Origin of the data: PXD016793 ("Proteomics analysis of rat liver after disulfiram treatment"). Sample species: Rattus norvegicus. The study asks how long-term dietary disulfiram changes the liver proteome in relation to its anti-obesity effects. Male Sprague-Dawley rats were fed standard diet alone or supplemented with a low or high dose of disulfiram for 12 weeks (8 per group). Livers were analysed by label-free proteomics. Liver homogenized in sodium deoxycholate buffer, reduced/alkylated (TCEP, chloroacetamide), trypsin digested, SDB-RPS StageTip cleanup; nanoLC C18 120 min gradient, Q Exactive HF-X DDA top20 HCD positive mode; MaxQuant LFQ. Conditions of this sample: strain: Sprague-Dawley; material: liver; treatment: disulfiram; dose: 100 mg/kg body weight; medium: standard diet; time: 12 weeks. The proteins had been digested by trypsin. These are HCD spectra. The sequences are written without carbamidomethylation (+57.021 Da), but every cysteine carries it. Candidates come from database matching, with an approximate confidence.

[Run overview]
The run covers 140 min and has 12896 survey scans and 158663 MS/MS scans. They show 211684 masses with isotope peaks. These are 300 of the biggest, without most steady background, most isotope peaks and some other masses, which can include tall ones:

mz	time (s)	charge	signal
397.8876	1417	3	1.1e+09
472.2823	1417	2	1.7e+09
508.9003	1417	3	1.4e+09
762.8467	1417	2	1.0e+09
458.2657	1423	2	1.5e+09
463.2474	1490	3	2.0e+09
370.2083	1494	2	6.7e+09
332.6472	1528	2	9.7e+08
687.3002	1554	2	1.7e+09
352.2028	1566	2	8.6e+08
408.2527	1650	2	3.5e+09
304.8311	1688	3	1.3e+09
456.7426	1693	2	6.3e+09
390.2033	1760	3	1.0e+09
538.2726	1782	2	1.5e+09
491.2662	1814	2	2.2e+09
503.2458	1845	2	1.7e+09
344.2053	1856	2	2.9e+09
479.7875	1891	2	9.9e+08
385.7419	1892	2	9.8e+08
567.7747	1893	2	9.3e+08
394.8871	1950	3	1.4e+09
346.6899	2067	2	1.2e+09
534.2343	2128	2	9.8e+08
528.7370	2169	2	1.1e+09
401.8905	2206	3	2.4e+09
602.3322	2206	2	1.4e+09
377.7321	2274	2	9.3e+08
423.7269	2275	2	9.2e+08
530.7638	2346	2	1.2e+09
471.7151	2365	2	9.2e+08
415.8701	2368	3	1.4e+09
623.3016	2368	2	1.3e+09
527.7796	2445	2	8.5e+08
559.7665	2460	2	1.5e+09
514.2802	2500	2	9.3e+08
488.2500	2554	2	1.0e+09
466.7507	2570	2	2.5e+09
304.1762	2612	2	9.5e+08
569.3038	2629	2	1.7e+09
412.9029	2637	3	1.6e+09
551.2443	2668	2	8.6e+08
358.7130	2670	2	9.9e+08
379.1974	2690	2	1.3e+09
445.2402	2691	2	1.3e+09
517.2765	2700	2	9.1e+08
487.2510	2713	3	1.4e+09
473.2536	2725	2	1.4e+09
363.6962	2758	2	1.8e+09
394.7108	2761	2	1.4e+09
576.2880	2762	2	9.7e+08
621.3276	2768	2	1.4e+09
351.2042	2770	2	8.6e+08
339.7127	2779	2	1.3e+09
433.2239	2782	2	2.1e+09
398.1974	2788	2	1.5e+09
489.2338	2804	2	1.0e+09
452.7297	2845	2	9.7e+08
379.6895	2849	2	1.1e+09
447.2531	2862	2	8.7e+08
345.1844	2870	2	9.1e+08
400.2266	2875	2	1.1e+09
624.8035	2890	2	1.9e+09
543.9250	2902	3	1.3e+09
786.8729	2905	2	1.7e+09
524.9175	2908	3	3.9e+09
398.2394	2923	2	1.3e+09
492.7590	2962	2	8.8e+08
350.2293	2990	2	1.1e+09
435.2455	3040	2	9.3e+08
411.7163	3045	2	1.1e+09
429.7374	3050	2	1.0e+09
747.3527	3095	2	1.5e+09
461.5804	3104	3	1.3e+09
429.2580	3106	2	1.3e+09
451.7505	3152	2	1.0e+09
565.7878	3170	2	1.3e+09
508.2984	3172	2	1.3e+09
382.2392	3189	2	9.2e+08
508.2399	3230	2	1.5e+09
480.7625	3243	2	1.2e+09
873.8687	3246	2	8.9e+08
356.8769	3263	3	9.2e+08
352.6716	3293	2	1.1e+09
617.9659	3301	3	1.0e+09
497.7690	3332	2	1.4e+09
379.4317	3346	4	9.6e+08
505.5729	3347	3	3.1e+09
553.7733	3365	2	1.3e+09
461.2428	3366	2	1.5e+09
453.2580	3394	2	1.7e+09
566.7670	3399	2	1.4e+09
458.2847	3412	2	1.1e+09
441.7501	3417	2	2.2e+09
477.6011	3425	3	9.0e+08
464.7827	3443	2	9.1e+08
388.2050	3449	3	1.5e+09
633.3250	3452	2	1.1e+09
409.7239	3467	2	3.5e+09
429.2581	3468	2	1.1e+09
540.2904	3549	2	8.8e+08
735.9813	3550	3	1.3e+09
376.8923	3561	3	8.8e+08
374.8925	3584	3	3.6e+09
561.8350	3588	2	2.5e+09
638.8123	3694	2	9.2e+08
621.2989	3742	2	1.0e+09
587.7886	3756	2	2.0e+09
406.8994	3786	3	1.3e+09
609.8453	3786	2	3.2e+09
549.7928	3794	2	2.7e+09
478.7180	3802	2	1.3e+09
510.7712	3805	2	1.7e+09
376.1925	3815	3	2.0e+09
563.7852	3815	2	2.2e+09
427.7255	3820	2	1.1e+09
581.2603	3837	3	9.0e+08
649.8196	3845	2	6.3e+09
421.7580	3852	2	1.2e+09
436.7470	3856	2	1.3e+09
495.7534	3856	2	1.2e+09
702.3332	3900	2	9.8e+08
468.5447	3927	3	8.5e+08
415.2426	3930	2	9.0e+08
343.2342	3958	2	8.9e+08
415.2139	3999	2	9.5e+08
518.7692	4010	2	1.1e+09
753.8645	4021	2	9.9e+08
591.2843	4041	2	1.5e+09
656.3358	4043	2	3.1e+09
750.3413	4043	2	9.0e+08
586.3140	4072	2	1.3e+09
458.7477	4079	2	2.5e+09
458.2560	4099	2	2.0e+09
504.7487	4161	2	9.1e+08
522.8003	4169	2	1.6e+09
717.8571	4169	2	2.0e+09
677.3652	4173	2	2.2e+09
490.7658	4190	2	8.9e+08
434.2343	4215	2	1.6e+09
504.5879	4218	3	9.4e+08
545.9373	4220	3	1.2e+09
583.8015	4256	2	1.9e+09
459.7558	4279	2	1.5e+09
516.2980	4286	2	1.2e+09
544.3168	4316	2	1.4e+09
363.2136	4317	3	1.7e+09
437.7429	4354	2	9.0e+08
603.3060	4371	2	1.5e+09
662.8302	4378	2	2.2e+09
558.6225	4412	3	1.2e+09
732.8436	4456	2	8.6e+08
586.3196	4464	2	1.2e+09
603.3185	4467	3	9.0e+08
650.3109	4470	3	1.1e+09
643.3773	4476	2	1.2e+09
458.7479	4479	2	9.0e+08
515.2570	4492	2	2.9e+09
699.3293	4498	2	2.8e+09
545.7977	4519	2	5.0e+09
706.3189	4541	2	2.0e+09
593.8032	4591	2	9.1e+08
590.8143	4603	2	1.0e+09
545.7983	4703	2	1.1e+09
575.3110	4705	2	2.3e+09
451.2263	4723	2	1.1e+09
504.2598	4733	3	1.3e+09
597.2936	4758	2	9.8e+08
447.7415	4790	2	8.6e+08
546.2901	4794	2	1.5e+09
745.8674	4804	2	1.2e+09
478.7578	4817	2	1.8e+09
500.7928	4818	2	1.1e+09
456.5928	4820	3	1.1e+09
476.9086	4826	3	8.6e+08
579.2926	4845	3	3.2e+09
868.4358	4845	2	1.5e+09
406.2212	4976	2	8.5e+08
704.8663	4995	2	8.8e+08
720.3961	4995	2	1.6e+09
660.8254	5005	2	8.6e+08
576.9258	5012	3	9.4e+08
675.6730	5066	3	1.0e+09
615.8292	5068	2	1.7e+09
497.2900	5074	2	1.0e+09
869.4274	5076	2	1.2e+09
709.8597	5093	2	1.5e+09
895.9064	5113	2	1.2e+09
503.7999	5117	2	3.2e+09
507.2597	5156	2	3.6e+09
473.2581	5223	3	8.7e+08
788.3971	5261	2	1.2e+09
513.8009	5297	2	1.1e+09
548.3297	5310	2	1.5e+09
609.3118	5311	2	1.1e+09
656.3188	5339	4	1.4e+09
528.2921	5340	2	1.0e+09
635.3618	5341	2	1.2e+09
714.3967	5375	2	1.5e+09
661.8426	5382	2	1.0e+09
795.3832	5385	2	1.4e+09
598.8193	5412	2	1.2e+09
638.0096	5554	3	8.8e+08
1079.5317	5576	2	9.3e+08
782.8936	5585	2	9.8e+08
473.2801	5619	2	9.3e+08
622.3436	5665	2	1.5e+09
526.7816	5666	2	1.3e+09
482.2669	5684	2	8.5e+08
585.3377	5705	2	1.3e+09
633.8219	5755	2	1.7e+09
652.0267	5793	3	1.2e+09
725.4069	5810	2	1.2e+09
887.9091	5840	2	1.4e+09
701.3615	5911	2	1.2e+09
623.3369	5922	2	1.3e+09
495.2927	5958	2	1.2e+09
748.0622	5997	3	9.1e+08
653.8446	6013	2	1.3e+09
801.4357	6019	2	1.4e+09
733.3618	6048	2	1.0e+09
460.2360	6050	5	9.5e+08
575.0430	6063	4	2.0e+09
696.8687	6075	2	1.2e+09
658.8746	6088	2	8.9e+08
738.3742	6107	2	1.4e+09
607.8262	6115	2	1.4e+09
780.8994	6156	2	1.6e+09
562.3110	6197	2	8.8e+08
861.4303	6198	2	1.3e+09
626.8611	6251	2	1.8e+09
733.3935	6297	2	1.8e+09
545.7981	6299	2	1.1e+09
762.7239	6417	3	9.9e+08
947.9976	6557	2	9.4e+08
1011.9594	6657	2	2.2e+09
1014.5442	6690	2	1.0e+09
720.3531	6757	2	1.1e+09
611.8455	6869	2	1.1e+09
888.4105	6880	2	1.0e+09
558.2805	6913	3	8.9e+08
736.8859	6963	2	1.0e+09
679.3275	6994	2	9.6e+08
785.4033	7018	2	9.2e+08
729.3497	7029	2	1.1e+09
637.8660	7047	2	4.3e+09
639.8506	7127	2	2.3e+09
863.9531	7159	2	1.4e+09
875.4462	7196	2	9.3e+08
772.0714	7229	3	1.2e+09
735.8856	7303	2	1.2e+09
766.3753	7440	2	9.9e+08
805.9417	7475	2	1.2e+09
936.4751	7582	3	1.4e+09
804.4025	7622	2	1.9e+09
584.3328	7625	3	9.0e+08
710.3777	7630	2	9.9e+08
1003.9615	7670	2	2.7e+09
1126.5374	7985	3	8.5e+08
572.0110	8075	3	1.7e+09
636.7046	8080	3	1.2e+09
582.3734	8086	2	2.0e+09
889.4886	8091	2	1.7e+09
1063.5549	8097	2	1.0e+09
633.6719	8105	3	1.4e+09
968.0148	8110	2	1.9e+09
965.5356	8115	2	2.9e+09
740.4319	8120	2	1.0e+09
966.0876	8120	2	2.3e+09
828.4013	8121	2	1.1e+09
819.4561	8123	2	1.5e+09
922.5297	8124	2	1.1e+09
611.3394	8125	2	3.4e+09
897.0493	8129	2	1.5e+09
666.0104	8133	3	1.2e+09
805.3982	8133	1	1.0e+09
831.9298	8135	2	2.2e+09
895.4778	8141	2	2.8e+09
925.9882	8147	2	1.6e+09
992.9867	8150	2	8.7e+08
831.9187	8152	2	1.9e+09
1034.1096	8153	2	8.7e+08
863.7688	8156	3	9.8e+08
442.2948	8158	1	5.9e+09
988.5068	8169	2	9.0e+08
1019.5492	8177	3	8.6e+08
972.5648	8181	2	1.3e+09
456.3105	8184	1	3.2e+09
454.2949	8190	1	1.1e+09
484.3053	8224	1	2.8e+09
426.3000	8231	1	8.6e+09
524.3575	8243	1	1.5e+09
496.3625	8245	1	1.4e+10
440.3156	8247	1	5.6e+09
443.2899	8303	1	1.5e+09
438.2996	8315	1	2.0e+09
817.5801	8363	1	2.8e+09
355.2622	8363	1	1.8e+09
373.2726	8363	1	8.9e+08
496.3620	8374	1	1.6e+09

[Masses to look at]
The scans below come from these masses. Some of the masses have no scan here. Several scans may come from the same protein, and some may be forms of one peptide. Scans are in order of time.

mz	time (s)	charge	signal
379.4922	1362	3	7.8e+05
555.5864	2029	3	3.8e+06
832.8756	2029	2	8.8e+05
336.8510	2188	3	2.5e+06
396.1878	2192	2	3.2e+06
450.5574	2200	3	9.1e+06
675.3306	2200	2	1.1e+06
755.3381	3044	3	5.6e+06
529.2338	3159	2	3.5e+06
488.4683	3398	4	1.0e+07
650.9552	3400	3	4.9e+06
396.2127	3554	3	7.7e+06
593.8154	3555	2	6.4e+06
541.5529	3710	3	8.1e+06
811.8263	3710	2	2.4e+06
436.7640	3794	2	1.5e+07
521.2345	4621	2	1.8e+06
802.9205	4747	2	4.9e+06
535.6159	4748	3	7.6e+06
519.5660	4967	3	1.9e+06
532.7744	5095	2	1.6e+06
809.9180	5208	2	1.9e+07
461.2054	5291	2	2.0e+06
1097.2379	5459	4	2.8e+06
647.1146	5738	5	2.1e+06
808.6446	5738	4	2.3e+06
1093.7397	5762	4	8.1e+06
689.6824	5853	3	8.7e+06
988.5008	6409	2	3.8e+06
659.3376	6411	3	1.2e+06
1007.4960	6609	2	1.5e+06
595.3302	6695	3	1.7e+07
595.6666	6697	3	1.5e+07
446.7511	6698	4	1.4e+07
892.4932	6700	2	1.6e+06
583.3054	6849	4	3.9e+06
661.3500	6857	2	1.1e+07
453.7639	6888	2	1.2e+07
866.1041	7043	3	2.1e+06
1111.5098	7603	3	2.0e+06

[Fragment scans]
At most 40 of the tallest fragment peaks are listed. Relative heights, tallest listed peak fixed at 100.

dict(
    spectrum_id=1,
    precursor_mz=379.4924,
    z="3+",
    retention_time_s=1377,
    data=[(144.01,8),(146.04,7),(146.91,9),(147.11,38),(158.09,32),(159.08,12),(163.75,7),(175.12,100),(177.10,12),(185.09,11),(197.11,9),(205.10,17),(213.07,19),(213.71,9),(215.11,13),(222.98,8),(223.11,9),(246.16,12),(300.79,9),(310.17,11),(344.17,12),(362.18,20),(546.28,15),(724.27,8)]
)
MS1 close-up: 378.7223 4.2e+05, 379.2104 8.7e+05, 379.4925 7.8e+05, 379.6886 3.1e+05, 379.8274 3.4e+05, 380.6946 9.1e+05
Top candidate: unassigned

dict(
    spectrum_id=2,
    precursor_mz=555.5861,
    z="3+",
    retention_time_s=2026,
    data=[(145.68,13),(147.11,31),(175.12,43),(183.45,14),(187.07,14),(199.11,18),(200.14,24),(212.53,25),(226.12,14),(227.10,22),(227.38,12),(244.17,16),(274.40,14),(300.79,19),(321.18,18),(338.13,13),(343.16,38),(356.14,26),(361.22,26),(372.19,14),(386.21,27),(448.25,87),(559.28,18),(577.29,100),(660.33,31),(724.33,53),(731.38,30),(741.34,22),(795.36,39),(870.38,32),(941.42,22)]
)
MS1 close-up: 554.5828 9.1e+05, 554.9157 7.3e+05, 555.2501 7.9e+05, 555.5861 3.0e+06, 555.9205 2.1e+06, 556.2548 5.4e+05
Top candidate: AKDAPEEEAM[Oxidation]ESSVR
Chance of being right: 99%
Not ruled out: none
From: Polymeric immunoglobulin receptor (Pigr, P15083)
Peak assignments: 175.12 y1; 361.22 y3; 448.25 y4; 577.29 y5; 724.33 y6; 795.36 y7; 200.14 b2; 386.21 b4; 741.34 b7; 870.38 b8; 941.42 b9; 559.28 y5-H2O; 660.33 y6-CH4SO; 187.07 int. DA; 227.10 int. PE; 338.13 int. PEE-H2O; 356.14 int. PEE

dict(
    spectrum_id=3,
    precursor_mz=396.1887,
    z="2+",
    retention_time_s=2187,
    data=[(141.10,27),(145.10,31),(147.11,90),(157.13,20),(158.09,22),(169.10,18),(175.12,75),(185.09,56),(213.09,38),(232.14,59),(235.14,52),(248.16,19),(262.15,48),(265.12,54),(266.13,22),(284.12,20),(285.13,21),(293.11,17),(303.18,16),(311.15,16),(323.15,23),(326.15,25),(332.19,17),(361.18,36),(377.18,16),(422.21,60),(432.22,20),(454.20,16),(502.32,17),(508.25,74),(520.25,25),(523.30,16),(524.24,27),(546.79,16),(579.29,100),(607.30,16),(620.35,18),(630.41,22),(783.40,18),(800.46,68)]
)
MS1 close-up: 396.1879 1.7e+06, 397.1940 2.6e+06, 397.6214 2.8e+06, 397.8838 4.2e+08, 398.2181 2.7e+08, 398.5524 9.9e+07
Top candidate: DPAFEGR
Chance of being right: 99%
Not ruled out: none
From: Polymeric immunoglobulin receptor (Pigr, P15083)
Peak assignments: 175.12 y1; 232.14 y2; 361.18 y3; 508.25 y4; 579.29 y5; 213.09 b2; 284.12 b3; 158.09 y1-NH3; 185.09 a2

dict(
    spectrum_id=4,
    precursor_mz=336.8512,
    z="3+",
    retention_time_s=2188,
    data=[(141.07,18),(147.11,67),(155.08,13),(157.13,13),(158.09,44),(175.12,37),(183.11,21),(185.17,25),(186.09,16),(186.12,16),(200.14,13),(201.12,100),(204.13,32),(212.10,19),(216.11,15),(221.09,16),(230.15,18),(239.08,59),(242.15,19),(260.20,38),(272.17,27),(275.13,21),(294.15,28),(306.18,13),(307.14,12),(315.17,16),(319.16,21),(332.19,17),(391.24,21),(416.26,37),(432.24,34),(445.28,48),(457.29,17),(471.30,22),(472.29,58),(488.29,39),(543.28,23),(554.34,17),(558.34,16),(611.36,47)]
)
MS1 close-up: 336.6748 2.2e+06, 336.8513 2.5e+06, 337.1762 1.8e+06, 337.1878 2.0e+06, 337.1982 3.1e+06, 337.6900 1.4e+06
Top candidate: GPGWGPGKPR
Chance of being right: 99%
Not ruled out: none
From: Alkylglycerol monooxygenase (Agmo, A0JPQ8)
Peak assignments: 175.12 y1; 272.17 y2; 457.29 y4; 554.34 y5; 611.36 y6; 306.18 y6^2; 155.08 b2; 212.10 b3; 158.09 y1-NH3

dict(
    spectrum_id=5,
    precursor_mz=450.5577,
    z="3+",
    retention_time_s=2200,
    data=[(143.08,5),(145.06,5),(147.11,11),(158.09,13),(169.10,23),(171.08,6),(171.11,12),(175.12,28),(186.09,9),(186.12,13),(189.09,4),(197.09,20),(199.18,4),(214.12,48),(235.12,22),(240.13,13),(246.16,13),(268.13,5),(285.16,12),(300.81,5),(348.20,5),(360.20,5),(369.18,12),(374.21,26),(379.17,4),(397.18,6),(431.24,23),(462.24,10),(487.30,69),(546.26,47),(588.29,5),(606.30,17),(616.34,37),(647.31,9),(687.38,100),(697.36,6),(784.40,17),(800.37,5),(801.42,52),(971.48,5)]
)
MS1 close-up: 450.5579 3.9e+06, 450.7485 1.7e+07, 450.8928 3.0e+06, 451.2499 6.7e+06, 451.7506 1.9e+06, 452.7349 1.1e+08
Top candidate: GSPHINPTDANAR
Chance of being right: 99%
Not ruled out: none
From: Polymeric immunoglobulin receptor (Pigr, P15083)
Peak assignments: 175.12 y1; 246.16 y2; 360.20 y3; 431.24 y4; 546.26 y5; 647.31 y6; 971.48 y9; 145.06 b2; 379.17 b4; 606.30 b6; 158.09 y1-NH3; 588.29 b6-H2O; 214.12 a3; 348.20 int. PHI
Probable second peptide in the scan: VNAELQAR, charge 2, m/z 450.75; its peaks: 285.16 b3; 374.21 y3; 487.30 y4; 616.34 y5; 687.38 y6; 801.42 y7

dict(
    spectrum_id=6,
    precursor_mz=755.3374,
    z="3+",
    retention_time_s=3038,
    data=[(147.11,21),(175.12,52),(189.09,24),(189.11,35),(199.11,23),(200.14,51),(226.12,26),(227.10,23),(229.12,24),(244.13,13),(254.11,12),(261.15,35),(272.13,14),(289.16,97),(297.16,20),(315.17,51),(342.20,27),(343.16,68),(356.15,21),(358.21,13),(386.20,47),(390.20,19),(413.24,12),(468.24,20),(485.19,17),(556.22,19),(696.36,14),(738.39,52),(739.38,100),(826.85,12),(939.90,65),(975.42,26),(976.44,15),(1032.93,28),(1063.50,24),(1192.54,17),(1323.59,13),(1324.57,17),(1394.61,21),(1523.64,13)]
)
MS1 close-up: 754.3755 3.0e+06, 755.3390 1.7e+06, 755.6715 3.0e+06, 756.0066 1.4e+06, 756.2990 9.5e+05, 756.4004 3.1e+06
Relative to scan 2, the neutral mass is about 599.25 Da heavier. The peaks in common include that scan's b2 and b4. Moved by the same mass: scan 2's y6 to 1323.59 (y11 here), y7 to 1394.61 (y12 here).
Top candidate: AKDAPEEEAMESSVREDENK
Chance of being right: 99%
Not ruled out: none
From: Polymeric immunoglobulin receptor (Pigr, P15083)
Peak assignments: 147.11 y1; 261.15 y2; 390.20 y3; 1063.50 y9; 1192.54 y10; 1323.59 y11; 1394.61 y12; 1523.64 y13; 826.85 y14^2; 939.90 y16^2; 975.42 y17^2; 1032.93 y18^2; 200.14 b2; 315.17 b3; 386.20 b4; 244.13 y2-NH3; 297.16 b3-H2O; 358.21 a4; 356.15 int. PEE; 485.19 int. PEEE; 556.22 int. PEEEA

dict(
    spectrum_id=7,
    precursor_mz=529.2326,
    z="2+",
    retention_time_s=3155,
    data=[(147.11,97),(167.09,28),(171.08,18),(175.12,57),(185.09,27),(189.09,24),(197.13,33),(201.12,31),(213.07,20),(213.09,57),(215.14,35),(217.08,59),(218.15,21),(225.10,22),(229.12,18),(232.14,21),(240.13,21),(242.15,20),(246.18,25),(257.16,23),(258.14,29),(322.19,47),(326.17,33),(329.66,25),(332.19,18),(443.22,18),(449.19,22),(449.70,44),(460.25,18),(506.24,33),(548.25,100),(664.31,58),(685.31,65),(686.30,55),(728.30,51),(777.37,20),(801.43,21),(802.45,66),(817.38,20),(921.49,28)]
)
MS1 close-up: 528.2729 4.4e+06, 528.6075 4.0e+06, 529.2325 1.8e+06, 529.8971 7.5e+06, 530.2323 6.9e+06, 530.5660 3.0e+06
Top candidate: TDISM[Oxidation]GDFR
Chance of being right: 98%
Not ruled out: none
From: Polymeric immunoglobulin receptor (Pigr, P15083)
Peak assignments: 175.12 y1; 322.19 y2; 728.30 y6; 217.08 b2; 664.31 y6-CH4SO; 189.09 a2

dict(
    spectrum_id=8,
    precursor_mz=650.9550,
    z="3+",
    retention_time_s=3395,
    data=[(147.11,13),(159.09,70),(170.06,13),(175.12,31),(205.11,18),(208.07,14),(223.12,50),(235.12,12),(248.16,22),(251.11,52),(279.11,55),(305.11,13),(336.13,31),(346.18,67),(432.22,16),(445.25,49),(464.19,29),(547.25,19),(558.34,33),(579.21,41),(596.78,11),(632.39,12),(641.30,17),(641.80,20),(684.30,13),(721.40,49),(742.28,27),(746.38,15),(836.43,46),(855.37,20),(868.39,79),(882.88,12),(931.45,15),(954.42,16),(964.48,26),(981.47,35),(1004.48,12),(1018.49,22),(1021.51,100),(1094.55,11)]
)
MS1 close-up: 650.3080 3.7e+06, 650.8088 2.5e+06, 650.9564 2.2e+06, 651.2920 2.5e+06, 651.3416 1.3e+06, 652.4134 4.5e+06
Top candidate: WSNDGCHILPSHDEGAR
Chance of being right: 99%
Not ruled out: none
From: Polymeric immunoglobulin receptor (Pigr, P15083)
Peak assignments: 175.12 y1; 432.22 y4; 547.25 y5; 684.30 y6; 868.39 y8; 981.47 y9; 1094.55 y10; 882.88 y16^2; 159.09 Imm-W

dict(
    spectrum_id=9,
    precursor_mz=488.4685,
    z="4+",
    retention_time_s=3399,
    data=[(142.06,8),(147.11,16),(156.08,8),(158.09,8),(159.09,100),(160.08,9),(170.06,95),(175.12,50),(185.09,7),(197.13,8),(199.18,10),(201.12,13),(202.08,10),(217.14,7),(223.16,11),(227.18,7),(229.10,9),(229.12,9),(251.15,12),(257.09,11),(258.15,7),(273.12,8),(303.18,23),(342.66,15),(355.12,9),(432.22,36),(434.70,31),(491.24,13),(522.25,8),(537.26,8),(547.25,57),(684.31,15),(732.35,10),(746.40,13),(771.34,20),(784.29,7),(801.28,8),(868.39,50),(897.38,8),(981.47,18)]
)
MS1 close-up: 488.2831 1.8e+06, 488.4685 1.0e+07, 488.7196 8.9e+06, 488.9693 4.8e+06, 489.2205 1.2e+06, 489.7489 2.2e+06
Same neutral mass as scan 8, at another charge and at about the same time. Recurring here: scan 8's y1, y4, y5, y6, y8 and y9.
Top candidate: WSNDGCHILPSHDEGAR
Chance of being right: 99%
Not ruled out: none
From: Polymeric immunoglobulin receptor (Pigr, P15083)
Peak assignments: 175.12 y1; 303.18 y3; 432.22 y4; 547.25 y5; 684.31 y6; 342.66 y6^2; 771.34 y7; 868.39 y8; 434.70 y8^2; 981.47 y9; 491.24 y9^2; 158.09 y1-NH3; 185.09 int. PS; 199.18 int. IL-CO; 202.08 int. SN; 223.16 int. HI-CO; 227.18 int. IL; 251.15 int. HI; 355.12 int. GCH; 159.09 Imm-W

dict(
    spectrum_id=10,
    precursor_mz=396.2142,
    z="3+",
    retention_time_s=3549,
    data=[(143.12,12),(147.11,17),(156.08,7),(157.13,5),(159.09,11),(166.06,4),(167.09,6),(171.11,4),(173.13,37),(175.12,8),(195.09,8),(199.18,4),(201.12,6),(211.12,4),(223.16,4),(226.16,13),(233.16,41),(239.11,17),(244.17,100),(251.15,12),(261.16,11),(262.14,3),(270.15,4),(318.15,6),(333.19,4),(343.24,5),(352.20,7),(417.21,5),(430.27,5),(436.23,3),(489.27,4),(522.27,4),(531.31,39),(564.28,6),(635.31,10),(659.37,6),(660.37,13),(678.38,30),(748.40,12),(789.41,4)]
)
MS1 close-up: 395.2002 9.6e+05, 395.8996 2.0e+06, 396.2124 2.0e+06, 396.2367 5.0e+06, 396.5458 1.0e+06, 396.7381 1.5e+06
Top candidate: SITHLASGSWK
Chance of being right: 99%
Not ruled out: none
From: Alkylglycerol monooxygenase (Agmo, A0JPQ8)
Peak assignments: 147.11 y1; 333.19 y2; 564.28 y5; 635.31 y6; 748.40 y7; 201.12 b2; 173.13 a2; 352.20 int. ITH; 159.09 Imm-W

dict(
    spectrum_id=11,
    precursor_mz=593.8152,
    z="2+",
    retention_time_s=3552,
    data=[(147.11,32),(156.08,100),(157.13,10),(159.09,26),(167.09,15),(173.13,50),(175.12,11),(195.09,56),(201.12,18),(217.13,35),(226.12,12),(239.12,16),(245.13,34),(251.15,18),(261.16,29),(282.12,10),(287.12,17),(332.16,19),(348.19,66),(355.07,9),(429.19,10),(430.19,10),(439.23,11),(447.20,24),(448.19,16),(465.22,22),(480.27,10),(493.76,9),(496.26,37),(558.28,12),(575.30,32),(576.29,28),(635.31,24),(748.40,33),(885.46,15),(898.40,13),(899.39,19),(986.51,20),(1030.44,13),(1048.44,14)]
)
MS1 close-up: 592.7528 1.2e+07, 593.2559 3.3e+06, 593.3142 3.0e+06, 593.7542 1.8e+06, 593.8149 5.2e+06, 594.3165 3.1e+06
The same neutral mass as scan 10, at another charge and at about the same time. The peaks in common include scan 10's b2, y1, y6 and y7.
Top candidate: SITHLASGSWK
Chance of being right: 99%
Not ruled out: none
From: Alkylglycerol monooxygenase (Agmo, A0JPQ8)
Peak assignments: 147.11 y1; 635.31 y6; 748.40 y7; 885.46 y8; 986.51 y9; 493.76 y9^2; 201.12 b2; 439.23 b4; 173.13 a2; 159.09 Imm-W

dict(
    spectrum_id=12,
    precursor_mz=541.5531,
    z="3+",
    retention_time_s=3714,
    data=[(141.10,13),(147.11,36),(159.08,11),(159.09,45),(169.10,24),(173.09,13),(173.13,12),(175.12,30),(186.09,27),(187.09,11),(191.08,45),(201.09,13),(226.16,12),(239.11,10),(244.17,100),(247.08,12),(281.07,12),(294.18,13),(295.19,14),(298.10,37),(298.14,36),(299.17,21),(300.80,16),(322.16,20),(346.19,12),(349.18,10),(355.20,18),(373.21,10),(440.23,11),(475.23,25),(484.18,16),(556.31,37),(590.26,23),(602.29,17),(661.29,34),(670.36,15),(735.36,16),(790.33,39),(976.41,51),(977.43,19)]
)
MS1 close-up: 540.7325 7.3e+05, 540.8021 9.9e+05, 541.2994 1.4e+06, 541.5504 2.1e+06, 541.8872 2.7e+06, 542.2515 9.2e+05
Top candidate: YWCHWEADENGR
Chance of being right: 99%
Not ruled out: none
From: Polymeric immunoglobulin receptor (Pigr, P15083)
Peak assignments: 175.12 y1; 346.19 y3; 475.23 y4; 590.26 y5; 661.29 y6; 790.33 y7; 976.41 y8; 322.16 a2; 484.18 int. WCH; 159.09 Imm-W

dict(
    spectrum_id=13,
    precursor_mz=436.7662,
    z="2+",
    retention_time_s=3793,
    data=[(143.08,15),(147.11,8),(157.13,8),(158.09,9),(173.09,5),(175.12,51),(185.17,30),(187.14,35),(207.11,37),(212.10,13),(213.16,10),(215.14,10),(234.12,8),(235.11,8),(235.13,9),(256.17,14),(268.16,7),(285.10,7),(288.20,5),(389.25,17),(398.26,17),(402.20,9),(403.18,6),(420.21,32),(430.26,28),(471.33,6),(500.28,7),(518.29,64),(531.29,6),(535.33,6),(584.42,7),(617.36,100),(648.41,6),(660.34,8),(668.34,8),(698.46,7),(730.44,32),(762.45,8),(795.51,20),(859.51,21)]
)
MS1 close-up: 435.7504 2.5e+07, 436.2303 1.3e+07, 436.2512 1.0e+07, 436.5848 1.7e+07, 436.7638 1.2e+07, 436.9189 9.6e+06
Top candidate: AAIVETLR
Chance of being right: 90%
Not ruled out: none
From: Alkylglycerol monooxygenase (Agmo, A0JPQ8)
Peak assignments: 175.12 y1; 288.20 y2; 389.25 y3; 518.29 y4; 617.36 y5; 730.44 y6; 143.08 b2; 256.17 b3; 158.09 y1-NH3; 500.28 y4-H2O; 185.17 int. IV-CO; 187.14 int. TL-CO; 213.16 int. IV; 215.14 int. TL

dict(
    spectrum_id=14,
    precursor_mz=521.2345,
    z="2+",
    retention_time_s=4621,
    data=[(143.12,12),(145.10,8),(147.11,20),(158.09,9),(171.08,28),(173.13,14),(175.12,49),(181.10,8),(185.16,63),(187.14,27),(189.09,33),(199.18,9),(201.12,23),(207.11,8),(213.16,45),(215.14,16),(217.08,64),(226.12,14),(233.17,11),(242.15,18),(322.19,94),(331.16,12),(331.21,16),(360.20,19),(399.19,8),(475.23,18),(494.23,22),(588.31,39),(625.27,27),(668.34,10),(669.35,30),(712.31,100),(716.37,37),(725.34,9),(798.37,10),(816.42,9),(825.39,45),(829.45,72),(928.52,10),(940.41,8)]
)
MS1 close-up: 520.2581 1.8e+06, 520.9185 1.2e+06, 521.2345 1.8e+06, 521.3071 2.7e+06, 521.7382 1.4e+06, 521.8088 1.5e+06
Compared with scan 7, the neutral mass is about 16.00 Da lighter. The peaks in common include scan 7's b2, y1 and y2. Shifted by that mass: that scan's y6 to 712.31.
Top candidate: TDISMGDFR
Chance of being right: 90%
Not ruled out: none
From: Polymeric immunoglobulin receptor (Pigr, P15083)
Peak assignments: 175.12 y1; 322.19 y2; 494.23 y4; 625.27 y5; 712.31 y6; 825.39 y7; 940.41 y8; 217.08 b2; 158.09 y1-NH3; 399.19 b4-H2O; 189.09 a2; 173.13 int. IS-CO; 201.12 int. IS
Probable second peptide in the scan: IVLQIDNAR, charge 2, m/z 521.31; its peaks: 213.16 b2; 360.20 y3; 475.23 y4; 588.31 y5; 716.37 y6; 829.45 y7; 928.52 y8

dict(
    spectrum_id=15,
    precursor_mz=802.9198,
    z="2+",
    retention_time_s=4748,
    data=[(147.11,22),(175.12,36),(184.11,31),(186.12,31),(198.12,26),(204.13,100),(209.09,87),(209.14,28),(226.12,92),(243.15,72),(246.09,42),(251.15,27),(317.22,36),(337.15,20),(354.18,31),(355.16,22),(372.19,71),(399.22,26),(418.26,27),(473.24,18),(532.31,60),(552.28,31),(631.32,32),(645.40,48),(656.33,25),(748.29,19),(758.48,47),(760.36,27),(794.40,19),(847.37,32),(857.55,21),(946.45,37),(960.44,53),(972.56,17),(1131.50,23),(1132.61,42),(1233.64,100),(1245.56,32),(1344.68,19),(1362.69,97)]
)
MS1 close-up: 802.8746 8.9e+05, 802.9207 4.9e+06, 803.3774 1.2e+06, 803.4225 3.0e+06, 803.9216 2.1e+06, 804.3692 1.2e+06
Top candidate: NKETCDVIINTLGK
Chance of being right: 99%
Not ruled out: none
From: Polymeric immunoglobulin receptor (Pigr, P15083)
Peak assignments: 147.11 y1; 204.13 y2; 317.22 y3; 418.26 y4; 532.31 y5; 645.40 y6; 758.48 y7; 857.55 y8; 972.56 y9; 1132.61 y10; 1233.64 y11; 1362.69 y12; 243.15 b2; 372.19 b3; 473.24 b4; 748.29 b6; 847.37 b7; 960.44 b8; 186.12 y2-H2O; 1344.68 y12-H2O; 226.12 b2-NH3; 354.18 b3-H2O; 355.16 b3-NH3; 794.40 precursor-NH3^2

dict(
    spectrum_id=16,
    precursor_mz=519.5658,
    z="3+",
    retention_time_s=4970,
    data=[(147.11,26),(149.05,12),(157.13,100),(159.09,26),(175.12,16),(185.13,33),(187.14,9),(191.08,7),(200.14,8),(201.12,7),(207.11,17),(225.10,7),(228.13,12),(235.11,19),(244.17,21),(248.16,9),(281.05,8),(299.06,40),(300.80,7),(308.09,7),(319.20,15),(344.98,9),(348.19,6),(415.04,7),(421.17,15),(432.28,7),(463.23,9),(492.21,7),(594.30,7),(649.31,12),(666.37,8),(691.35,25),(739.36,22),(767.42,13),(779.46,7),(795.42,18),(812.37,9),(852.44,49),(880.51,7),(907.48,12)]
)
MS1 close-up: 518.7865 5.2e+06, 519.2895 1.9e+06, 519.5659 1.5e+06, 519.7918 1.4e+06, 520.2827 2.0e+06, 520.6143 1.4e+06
Top candidate: KEDEGWYWCGVK
Chance of being right: 90%
Not ruled out: none
From: Polymeric immunoglobulin receptor (Pigr, P15083)
Peak assignments: 147.11 y1; 463.23 y4; 649.31 y5; 812.37 y6; 159.09 Imm-W

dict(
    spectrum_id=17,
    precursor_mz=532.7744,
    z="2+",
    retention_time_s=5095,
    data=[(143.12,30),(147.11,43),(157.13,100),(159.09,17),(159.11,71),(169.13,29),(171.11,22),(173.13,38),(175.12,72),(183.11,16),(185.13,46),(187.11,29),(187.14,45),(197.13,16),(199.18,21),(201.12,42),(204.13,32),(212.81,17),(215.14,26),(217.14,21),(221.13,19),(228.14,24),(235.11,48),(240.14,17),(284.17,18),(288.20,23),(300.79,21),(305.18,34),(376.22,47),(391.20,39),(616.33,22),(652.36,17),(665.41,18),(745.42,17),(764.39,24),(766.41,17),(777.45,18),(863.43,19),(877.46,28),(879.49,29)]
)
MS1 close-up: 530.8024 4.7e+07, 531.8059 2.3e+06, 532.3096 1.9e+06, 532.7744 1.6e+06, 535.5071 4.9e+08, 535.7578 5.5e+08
Top candidate: unknown

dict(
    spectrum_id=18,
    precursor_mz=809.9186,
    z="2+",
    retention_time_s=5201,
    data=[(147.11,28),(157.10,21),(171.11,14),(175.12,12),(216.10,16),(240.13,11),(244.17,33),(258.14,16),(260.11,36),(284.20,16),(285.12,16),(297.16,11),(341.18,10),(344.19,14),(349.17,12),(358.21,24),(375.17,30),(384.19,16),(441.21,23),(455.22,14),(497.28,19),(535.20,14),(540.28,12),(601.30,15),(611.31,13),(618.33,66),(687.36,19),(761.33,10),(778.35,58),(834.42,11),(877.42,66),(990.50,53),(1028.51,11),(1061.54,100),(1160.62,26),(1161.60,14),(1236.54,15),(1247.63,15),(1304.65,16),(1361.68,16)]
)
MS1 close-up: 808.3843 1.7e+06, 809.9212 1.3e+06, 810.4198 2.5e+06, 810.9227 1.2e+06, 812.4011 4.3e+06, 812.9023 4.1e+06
Top candidate: GVTGGSVAIVCPYNPK
Chance of being right: 99%
Not ruled out: none
From: Polymeric immunoglobulin receptor (Pigr, P15083)
Peak assignments: 147.11 y1; 244.17 y2; 358.21 y3; 618.33 y5; 778.35 y6; 877.42 y7; 990.50 y8; 1061.54 y9; 1160.62 y10; 1247.63 y11; 1304.65 y12; 1361.68 y13; 157.10 b2; 258.14 b3; 341.18 y3-NH3; 601.30 y5-NH3; 761.33 y6-NH3; 240.13 b3-H2O; 297.16 b4-H2O; 441.21 b6-H2O; 540.28 b7-H2O; 611.31 b8-H2O; 171.11 int. VA; 216.10 int. TGG; 260.11 int. VC; 284.20 int. VAI; 375.17 int. PYN; 535.20 int. CPYN

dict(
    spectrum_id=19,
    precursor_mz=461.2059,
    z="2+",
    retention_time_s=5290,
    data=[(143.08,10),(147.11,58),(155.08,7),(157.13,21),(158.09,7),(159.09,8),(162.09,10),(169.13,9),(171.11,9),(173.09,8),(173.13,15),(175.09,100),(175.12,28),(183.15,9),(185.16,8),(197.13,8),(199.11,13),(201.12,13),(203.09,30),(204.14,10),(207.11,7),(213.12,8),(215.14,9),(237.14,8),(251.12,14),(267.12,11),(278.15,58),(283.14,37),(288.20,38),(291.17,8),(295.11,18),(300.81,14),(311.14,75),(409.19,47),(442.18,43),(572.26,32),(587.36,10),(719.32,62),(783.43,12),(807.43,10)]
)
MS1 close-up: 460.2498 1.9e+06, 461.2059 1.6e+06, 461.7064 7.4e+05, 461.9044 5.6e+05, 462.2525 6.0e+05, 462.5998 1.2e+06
Top candidate: AMFYMMK
Chance of being right: 99%
Not ruled out: none
From: Alkylglycerol monooxygenase (Agmo, A0JPQ8)
Peak assignments: 147.11 y1; 278.15 y2; 409.19 y3; 572.26 y4; 719.32 y5; 203.09 b2; 175.09 a2; 267.12 int. YM-CO; 283.14 int. FY-CO; 295.11 int. YM; 311.14 int. FY; 442.18 int. MFY

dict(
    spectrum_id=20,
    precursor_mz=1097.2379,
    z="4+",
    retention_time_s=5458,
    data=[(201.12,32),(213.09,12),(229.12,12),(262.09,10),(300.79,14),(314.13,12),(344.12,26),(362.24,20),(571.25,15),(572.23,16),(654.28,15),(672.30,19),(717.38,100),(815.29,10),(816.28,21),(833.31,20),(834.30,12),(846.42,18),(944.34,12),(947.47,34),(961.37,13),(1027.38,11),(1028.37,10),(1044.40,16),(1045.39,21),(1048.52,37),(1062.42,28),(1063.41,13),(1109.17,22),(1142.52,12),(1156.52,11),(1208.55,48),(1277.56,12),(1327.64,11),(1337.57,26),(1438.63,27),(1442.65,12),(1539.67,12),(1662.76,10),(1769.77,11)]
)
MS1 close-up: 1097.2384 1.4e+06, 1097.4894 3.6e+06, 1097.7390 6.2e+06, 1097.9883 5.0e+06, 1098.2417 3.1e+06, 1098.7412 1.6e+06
Top candidate: DLGGNDNM[Oxidation]GATPDTQETVLEGKDEIETTTECTTEPEESKK
Chance of being right: 90%
Not ruled out: none
From: Polymeric immunoglobulin receptor (Pigr, P15083)
Peak assignments: 362.24 y3; 717.38 y6; 846.42 y7; 947.47 y8; 1048.52 y9; 1208.55 y10; 1337.57 y11; 1438.63 y12; 1539.67 y13; 1769.77 y15; 1156.52 y20^2; 1662.76 y29^2; 1142.52 y30^3; 229.12 b2; 572.23 b6; 833.31 b8; 961.37 b10; 1062.42 b11; 815.29 b8-H2O; 816.28 b8-NH3; 944.34 b10-NH3; 1044.40 b11-H2O; 1045.39 b11-NH3; 201.12 a2; 213.09 int. PD; 262.09 int. NM[Oxidation]; 314.13 int. TPD; 344.12 int. NDN

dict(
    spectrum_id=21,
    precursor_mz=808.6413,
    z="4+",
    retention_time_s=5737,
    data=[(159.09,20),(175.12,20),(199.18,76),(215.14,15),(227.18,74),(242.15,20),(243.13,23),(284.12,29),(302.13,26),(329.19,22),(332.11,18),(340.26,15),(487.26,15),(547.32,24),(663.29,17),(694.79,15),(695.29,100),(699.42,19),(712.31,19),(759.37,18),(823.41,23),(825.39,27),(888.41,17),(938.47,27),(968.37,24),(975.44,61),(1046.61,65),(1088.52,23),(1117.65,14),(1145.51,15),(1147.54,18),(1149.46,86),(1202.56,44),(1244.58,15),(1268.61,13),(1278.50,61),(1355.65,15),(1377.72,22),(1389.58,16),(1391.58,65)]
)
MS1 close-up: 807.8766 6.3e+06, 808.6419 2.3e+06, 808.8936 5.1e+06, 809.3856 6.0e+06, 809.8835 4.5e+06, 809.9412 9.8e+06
Top candidate: M[Oxidation]AHEINIIWAAHQAHHSSEDYNLSTALR
Chance of being right: 90%
Not ruled out: none
From: Alkylglycerol monooxygenase (Agmo, A0JPQ8)
Peak assignments: 175.12 y1; 547.32 y5; 1268.61 y11; 1355.65 y12; 1147.54 y20^2; 712.31 b6; 825.39 b7; 938.47 b8; 695.29 b6-NH3; 159.09 Imm-W

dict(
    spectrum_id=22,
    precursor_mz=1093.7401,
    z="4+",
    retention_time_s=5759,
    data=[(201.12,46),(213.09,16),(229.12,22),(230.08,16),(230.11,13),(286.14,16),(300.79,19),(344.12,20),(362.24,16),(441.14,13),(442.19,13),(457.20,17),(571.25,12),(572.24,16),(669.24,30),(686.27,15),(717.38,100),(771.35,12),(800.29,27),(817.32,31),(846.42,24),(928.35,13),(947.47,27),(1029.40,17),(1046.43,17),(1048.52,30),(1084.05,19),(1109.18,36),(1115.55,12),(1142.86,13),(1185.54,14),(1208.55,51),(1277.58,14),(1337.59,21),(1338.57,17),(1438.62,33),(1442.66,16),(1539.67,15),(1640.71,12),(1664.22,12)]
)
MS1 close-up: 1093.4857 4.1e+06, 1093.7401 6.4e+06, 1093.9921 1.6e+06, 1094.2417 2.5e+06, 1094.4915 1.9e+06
Top candidate: DLGGNDNMGATPDTQETVLEGKDEIETTTECTTEPEESKK at M+2
Chance of being right: 90%
Not ruled out: none
From: Polymeric immunoglobulin receptor (Pigr, P15083)
Peak assignments: 362.24 y3; 717.38 y6; 846.42 y7; 947.47 y8; 1048.52 y9; 1208.55 y10; 1337.59 y11; 1438.62 y12; 1539.67 y13; 1640.71 y14; 771.35 y20^3; 1277.58 y22^2; 229.12 b2; 286.14 b3; 457.20 b5; 572.24 b6; 686.27 b7; 817.32 b8; 1046.43 b11; 669.24 b7-NH3; 800.29 b8-NH3; 928.35 b10-NH3; 1029.40 b11-NH3; 201.12 a2; 213.09 int. PD; 230.08 int. ND; 230.11 int. TQ; 344.12 int. NDN; 442.19 int. PDTQ

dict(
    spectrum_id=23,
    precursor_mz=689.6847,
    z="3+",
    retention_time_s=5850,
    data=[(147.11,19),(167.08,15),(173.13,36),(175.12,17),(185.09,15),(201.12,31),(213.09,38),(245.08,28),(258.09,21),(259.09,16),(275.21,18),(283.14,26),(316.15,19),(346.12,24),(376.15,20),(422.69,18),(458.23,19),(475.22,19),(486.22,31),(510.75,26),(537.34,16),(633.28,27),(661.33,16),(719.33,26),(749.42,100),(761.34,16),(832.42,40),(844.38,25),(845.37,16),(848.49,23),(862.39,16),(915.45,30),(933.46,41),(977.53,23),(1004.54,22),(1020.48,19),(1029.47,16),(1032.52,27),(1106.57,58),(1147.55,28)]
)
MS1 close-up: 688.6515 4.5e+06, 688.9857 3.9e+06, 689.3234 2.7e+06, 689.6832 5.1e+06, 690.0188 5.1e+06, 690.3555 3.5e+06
Top candidate: PSETAFQTVEEVPDYVKK
Chance of being right: 99%
Not ruled out: none
From: Alkylglycerol monooxygenase (Agmo, A0JPQ8)
Peak assignments: 147.11 y1; 275.21 y2; 537.34 y4; 749.42 y6; 848.49 y7; 977.53 y8; 1106.57 y9; 185.09 b2; 486.22 b5; 633.28 b6; 761.34 b7; 862.39 b8; 933.46 y16-NH3^2; 167.08 b2-H2O; 844.38 b8-H2O; 845.37 b8-NH3; 173.13 int. TV-CO; 201.12 int. TV; 213.09 int. PD; 376.15 int. PDY; 475.22 int. VPDY

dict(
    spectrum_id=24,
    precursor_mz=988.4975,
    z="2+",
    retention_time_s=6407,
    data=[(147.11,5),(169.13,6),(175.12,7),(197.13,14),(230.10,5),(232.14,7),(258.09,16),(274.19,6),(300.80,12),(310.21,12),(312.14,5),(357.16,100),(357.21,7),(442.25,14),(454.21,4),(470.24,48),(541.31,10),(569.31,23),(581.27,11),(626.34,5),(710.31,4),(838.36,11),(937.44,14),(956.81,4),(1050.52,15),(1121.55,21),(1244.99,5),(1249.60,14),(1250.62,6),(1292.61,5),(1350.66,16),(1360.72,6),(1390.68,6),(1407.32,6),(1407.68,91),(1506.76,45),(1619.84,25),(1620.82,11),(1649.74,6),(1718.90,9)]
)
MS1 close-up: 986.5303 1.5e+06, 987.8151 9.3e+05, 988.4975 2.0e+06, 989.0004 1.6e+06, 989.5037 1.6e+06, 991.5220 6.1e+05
Top candidate: CPVLVGTQALVQEGYEGR
Chance of being right: 99%
Not ruled out: none
From: Polymeric immunoglobulin receptor (Pigr, P15083)
Peak assignments: 175.12 y1; 232.14 y2; 581.27 y5; 710.31 y6; 838.36 y7; 937.44 y8; 1050.52 y9; 1121.55 y10; 1350.66 y12; 1407.68 y13; 1506.76 y14; 1619.84 y15; 1718.90 y16; 258.09 b2; 357.16 b3; 470.24 b4; 569.31 b5; 626.34 b6; 230.10 a2; 442.25 a4; 541.31 a5; 169.13 int. PV-CO; 197.13 int. PV; 310.21 int. PVL

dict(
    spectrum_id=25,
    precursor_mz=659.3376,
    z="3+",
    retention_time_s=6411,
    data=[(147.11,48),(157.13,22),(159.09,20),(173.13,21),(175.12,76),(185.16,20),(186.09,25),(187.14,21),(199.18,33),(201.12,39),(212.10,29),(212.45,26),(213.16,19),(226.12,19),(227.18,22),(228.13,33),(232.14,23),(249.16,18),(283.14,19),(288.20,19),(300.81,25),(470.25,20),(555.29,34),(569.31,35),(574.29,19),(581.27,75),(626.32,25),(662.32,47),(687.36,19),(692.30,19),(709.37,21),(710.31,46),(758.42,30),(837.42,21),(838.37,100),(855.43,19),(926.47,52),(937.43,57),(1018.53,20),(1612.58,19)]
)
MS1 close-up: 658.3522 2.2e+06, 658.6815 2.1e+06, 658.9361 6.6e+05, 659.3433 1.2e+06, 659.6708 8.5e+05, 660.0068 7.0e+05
The same neutral mass as scan 24, at another charge and at about the same time. The peaks in common include that scan's b5, b6, y1, y2, y5, y6, y7 and y8.
Top candidate: CPVLVGTQALVQEGYEGR
Chance of being right: 99%
Not ruled out: none
From: Polymeric immunoglobulin receptor (Pigr, P15083)
Peak assignments: 175.12 y1; 232.14 y2; 581.27 y5; 710.31 y6; 838.37 y7; 937.43 y8; 470.25 b4; 569.31 b5; 626.32 b6; 855.43 b8; 926.47 b9; 692.30 y6-H2O; 709.37 b7-H2O; 837.42 b8-H2O; 185.16 int. VL-CO; 213.16 int. VL; 228.13 int. VQ

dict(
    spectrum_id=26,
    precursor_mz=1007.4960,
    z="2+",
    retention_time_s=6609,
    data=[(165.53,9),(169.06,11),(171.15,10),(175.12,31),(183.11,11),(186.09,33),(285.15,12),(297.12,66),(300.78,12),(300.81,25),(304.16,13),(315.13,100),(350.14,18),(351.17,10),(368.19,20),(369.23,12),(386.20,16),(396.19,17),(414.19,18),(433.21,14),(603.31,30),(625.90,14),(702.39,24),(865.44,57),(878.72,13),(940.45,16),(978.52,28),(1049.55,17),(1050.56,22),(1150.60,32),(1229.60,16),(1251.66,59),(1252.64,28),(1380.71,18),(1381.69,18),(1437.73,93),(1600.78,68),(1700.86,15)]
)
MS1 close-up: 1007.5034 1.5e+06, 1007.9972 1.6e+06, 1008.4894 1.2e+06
Top candidate: EGQVYGETTAIYVAVEER
Chance of being right: 99%
Not ruled out: none
From: Polymeric immunoglobulin receptor (Pigr, P15083)
Peak assignments: 175.12 y1; 304.16 y2; 433.21 y3; 603.31 y5; 702.39 y6; 865.44 y7; 978.52 y8; 1049.55 y9; 1150.60 y10; 1251.66 y11; 1380.71 y12; 1437.73 y13; 1600.78 y14; 315.13 b3; 414.19 b4; 169.06 b2-H2O; 297.12 b3-H2O; 396.19 b4-H2O; 386.20 a4; 186.09 int. GQ; 285.15 int. GQV; 350.14 int. YGE; 1050.56 y9 iso1

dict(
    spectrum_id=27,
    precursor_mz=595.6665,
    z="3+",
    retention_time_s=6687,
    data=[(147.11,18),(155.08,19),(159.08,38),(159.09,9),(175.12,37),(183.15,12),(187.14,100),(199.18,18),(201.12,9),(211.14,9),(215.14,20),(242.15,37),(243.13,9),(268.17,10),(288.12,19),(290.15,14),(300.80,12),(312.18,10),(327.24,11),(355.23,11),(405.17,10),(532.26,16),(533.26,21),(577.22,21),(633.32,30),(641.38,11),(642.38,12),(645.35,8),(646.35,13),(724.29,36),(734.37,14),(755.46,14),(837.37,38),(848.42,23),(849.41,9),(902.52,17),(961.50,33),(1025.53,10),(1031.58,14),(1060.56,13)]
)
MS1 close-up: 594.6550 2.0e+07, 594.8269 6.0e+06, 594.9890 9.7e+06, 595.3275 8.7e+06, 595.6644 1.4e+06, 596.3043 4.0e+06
Top candidate: TLGPLELVLNTPSHHR at M+1
Chance of being right: 99%
Not ruled out: none
From: Alkylglycerol monooxygenase (Agmo, A0JPQ8)
Peak assignments: 175.12 y1; 312.18 y2; 633.32 y5; 734.37 y6; 848.42 y7; 961.50 y8; 1060.56 y9; 215.14 b2; 187.14 a2; 268.17 int. LGP

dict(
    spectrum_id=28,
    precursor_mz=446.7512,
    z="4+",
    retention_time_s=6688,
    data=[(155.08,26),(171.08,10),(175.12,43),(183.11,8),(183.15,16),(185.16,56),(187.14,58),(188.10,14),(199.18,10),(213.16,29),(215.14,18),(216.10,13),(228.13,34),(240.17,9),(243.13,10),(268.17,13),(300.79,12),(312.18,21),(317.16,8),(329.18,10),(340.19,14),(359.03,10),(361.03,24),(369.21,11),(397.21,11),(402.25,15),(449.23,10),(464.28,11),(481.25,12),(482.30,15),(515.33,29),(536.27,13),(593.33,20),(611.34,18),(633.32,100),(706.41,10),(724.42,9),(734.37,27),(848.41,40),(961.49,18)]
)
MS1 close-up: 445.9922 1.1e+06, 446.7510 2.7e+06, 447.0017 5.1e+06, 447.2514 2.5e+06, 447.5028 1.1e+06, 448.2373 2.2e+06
Top candidate: TLGPLELVLNTPSHHR
Chance of being right: 99%
Not ruled out: none
From: Alkylglycerol monooxygenase (Agmo, A0JPQ8)
Peak assignments: 175.12 y1; 312.18 y2; 449.23 y3; 536.27 y4; 633.32 y5; 317.16 y5^2; 734.37 y6; 848.41 y7; 961.49 y8; 481.25 y8^2; 215.14 b2; 369.21 b4; 482.30 b5; 611.34 b6; 724.42 b7; 464.28 b5-H2O; 593.33 b6-H2O; 706.41 b7-H2O; 187.14 a2; 155.08 int. GP; 185.16 int. LV-CO; 188.10 int. NT-CO; 213.16 int. LV; 216.10 int. NT; 228.13 int. LN; 243.13 int. LE; 268.17 int. LGP; 329.18 int. LNT; 340.19 int. PLE; 397.21 int. GPLE

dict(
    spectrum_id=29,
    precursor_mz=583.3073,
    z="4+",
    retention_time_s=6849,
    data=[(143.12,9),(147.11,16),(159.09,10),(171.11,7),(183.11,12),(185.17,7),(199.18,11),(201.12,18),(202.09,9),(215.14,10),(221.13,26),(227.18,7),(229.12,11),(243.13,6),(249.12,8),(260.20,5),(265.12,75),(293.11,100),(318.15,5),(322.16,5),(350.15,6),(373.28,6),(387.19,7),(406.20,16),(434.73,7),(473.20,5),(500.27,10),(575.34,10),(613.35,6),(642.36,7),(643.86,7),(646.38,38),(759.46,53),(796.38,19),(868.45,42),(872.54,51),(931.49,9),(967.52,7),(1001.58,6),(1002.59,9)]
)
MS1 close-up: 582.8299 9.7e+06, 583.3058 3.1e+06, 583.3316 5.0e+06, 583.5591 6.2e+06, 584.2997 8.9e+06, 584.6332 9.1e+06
Top candidate: EVLDKNDMVELLGPRPFTEK
Chance of being right: 60%
Not ruled out: anything else, probability 40%
From: AFG3 like matrix AAA peptidase subunit 2 (Afg3l2, F1LN92), if the peptide is right
Peak assignments: 147.11 y1; 931.49 y8; 643.86 y11^2; 229.12 b2; 796.38 b7-H2O; 201.12 a2
Probable second peptide in the scan: YEILASDLLK, charge 2, m/z 582.83; its peaks: 260.20 y2; 293.11 b2; 373.28 y3; 406.20 b3; 646.38 y6; 759.46 y7; 872.54 y8; 1001.58 y9

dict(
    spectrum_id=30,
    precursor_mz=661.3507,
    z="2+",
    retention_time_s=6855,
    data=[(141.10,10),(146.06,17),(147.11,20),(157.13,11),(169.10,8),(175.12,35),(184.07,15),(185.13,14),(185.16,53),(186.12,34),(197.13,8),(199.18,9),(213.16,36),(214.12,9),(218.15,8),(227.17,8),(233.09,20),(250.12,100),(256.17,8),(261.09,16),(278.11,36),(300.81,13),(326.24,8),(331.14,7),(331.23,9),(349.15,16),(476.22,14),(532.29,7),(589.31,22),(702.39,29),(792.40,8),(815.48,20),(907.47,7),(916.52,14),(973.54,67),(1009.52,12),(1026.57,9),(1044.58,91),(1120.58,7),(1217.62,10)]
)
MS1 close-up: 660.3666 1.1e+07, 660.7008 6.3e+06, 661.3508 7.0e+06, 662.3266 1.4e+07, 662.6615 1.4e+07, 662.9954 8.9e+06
Top candidate: NYAGTLIIWDR
Chance of being right: 99%
Not ruled out: none
From: Alkylglycerol monooxygenase (Agmo, A0JPQ8)
Peak assignments: 175.12 y1; 476.22 y3; 589.31 y4; 702.39 y5; 815.48 y6; 916.52 y7; 973.54 y8; 1044.58 y9; 278.11 b2; 349.15 b3; 1026.57 y9-H2O; 261.09 b2-NH3; 331.14 b3-H2O; 250.12 a2; 199.18 int. LI-CO; 227.17 int. LI

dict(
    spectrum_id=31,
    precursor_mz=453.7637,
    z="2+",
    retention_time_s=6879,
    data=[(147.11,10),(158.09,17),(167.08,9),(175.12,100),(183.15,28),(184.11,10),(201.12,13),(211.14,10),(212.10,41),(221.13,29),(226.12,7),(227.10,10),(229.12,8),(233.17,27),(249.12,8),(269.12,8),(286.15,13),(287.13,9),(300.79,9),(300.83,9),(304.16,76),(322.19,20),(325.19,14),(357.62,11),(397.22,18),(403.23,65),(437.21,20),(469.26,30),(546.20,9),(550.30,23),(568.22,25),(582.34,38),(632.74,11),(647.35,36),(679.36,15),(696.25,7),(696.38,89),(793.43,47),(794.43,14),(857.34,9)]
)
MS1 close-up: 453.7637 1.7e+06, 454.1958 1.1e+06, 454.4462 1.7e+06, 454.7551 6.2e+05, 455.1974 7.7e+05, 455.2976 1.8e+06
Top candidate: LPNLFFR
Chance of being right: 99%
Not ruled out: none
From: Alkylglycerol monooxygenase (Agmo, A0JPQ8)
Peak assignments: 175.12 y1; 322.19 y2; 469.26 y3; 582.34 y4; 696.38 y5; 793.43 y6; 397.22 y6^2; 211.14 b2; 325.19 b3; 158.09 y1-NH3; 679.36 y5-NH3; 183.15 a2; 184.11 int. PN-CO; 212.10 int. PN

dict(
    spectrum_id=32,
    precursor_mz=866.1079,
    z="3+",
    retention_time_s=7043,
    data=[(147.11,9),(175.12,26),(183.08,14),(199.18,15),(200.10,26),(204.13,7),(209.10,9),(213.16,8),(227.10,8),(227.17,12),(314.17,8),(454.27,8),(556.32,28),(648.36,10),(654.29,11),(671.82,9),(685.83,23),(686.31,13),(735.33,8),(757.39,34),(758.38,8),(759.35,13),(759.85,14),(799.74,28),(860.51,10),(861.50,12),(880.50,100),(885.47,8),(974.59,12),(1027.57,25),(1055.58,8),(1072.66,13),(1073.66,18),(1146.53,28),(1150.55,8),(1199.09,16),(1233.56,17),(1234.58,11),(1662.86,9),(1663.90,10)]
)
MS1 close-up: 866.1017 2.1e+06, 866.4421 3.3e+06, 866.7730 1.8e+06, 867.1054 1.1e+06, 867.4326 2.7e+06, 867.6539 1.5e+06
Top candidate: AQPPEYTFPSVSGAHFPQVPGGAVR
Chance of being right: 90%
Not ruled out: none
From: Phosphatidylinositol 4-kinase type 2-alpha (Pi4k2a, Q99M64)
Peak assignments: 175.12 y1; 556.32 y6; 880.50 y9; 1027.57 y10; 1662.86 y17; 1199.09 y23^2; 799.74 y23^3; 200.10 b2; 686.31 b6; 183.08 b2-NH3; 209.10 int. AH; 227.10 int. PE; 735.33 int. PPEYTF

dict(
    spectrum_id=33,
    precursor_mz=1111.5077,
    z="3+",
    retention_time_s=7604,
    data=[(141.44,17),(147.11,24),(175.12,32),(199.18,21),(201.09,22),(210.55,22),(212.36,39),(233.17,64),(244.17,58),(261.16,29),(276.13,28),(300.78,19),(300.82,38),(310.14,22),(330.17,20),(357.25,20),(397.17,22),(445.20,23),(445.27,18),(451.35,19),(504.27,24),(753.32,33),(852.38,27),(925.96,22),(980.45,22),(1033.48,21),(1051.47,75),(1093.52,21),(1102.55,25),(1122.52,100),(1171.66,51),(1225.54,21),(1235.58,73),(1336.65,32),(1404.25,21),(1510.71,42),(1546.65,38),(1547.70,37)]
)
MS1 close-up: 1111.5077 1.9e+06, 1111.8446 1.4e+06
Top candidate: SSKEEADM[Oxidation]AYSAFLFQSSTIAAQVHDGPQEA at M+1
Chance of being right: 90%
Not ruled out: none
From: Polymeric immunoglobulin receptor (Pigr, P15083)
Peak assignments: 753.32 y7; 852.38 y8; 980.45 y9; 1051.47 y10; 1122.52 y11; 1235.58 y12; 1336.65 y13; 1510.71 y15; 1102.55 y21^2; 1546.65 b14; 201.09 y2-H2O; 1033.48 y10-H2O; 1093.52 y21-H2O^2; 233.17 int. FL-CO; 261.16 int. FL; 276.13 int. FQ

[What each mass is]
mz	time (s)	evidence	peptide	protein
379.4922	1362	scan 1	unknown	-
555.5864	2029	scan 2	AKDAPEEEAM[Oxidation]ESSVR	Pigr
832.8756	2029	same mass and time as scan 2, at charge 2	AKDAPEEEAM[Oxidation]ESSVR	Pigr
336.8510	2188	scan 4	GPGWGPGKPR	Agmo
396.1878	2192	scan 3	DPAFEGR	Pigr
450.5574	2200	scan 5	GSPHINPTDANAR	Pigr
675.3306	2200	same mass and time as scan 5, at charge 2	GSPHINPTDANAR	Pigr
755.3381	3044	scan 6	AKDAPEEEAMESSVREDENK	Pigr
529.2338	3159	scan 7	TDISM[Oxidation]GDFR	Pigr
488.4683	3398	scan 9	WSNDGCHILPSHDEGAR	Pigr
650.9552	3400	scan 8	WSNDGCHILPSHDEGAR	Pigr
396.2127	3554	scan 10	SITHLASGSWK	Agmo
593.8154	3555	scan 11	SITHLASGSWK	Agmo
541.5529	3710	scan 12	YWCHWEADENGR	Pigr
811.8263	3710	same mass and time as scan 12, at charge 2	YWCHWEADENGR	Pigr
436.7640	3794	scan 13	AAIVETLR	Agmo
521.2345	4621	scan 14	TDISMGDFR	Pigr
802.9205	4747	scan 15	NKETCDVIINTLGK	Pigr
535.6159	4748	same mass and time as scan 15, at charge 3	NKETCDVIINTLGK	Pigr
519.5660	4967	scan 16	KEDEGWYWCGVK	Pigr
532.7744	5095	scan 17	unknown	-
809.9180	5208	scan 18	GVTGGSVAIVCPYNPK	Pigr
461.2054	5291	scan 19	AMFYMMK	Agmo
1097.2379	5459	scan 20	DLGGNDNM[Oxidation]GATPDTQETVLEGKDEIETTTECTTEPEESKK	Pigr
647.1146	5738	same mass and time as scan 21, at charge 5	M[Oxidation]AHEINIIWAAHQAHHSSEDYNLSTALR	Agmo
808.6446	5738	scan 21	M[Oxidation]AHEINIIWAAHQAHHSSEDYNLSTALR	Agmo
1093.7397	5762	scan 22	DLGGNDNMGATPDTQETVLEGKDEIETTTECTTEPEESKK at M+2	Pigr
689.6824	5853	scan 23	PSETAFQTVEEVPDYVKK	Agmo
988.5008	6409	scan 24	CPVLVGTQALVQEGYEGR	Pigr
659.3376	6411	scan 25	CPVLVGTQALVQEGYEGR	Pigr
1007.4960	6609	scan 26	EGQVYGETTAIYVAVEER	Pigr
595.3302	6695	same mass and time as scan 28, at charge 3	TLGPLELVLNTPSHHR	Agmo
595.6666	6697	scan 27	TLGPLELVLNTPSHHR at M+1	Agmo
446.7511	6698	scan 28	TLGPLELVLNTPSHHR	Agmo
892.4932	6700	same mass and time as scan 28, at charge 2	TLGPLELVLNTPSHHR	Agmo
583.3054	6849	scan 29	EVLDKNDMVELLGPRPFTEK (uncertain)	Afg3l2, if the peptide is right
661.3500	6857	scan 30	NYAGTLIIWDR	Agmo
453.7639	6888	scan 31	LPNLFFR	Agmo
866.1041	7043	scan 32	AQPPEYTFPSVSGAHFPQVPGGAVR	Pi4k2a
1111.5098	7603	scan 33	SSKEEADM[Oxidation]AYSAFLFQSSTIAAQVHDGPQEA at M+1	Pigr

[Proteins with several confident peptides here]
- Scans 2, 3, 5, 6, 7, 8, 9, 12, 14, 15, 16, 18, 20, 22, 24, 25, 26 and 33: 14 peptides of Polymeric immunoglobulin receptor (Pigr, P15083). These scans cover residues 274-287, 289-295, 360-375, 382-411, 500-516, 538-567, 570-602, 684-692, 696-735 and 739-769 of its 769 residues.
- Scans 4, 10, 11, 13, 19, 21, 23, 27, 28, 30 and 31: 9 peptides of Alkylglycerol monooxygenase (Agmo, A0JPQ8). These scans cover residues 18-42, 84-90, 134-161, 207-222, 235-245, 301-310, 389-396 and 435-445 of its 447 residues.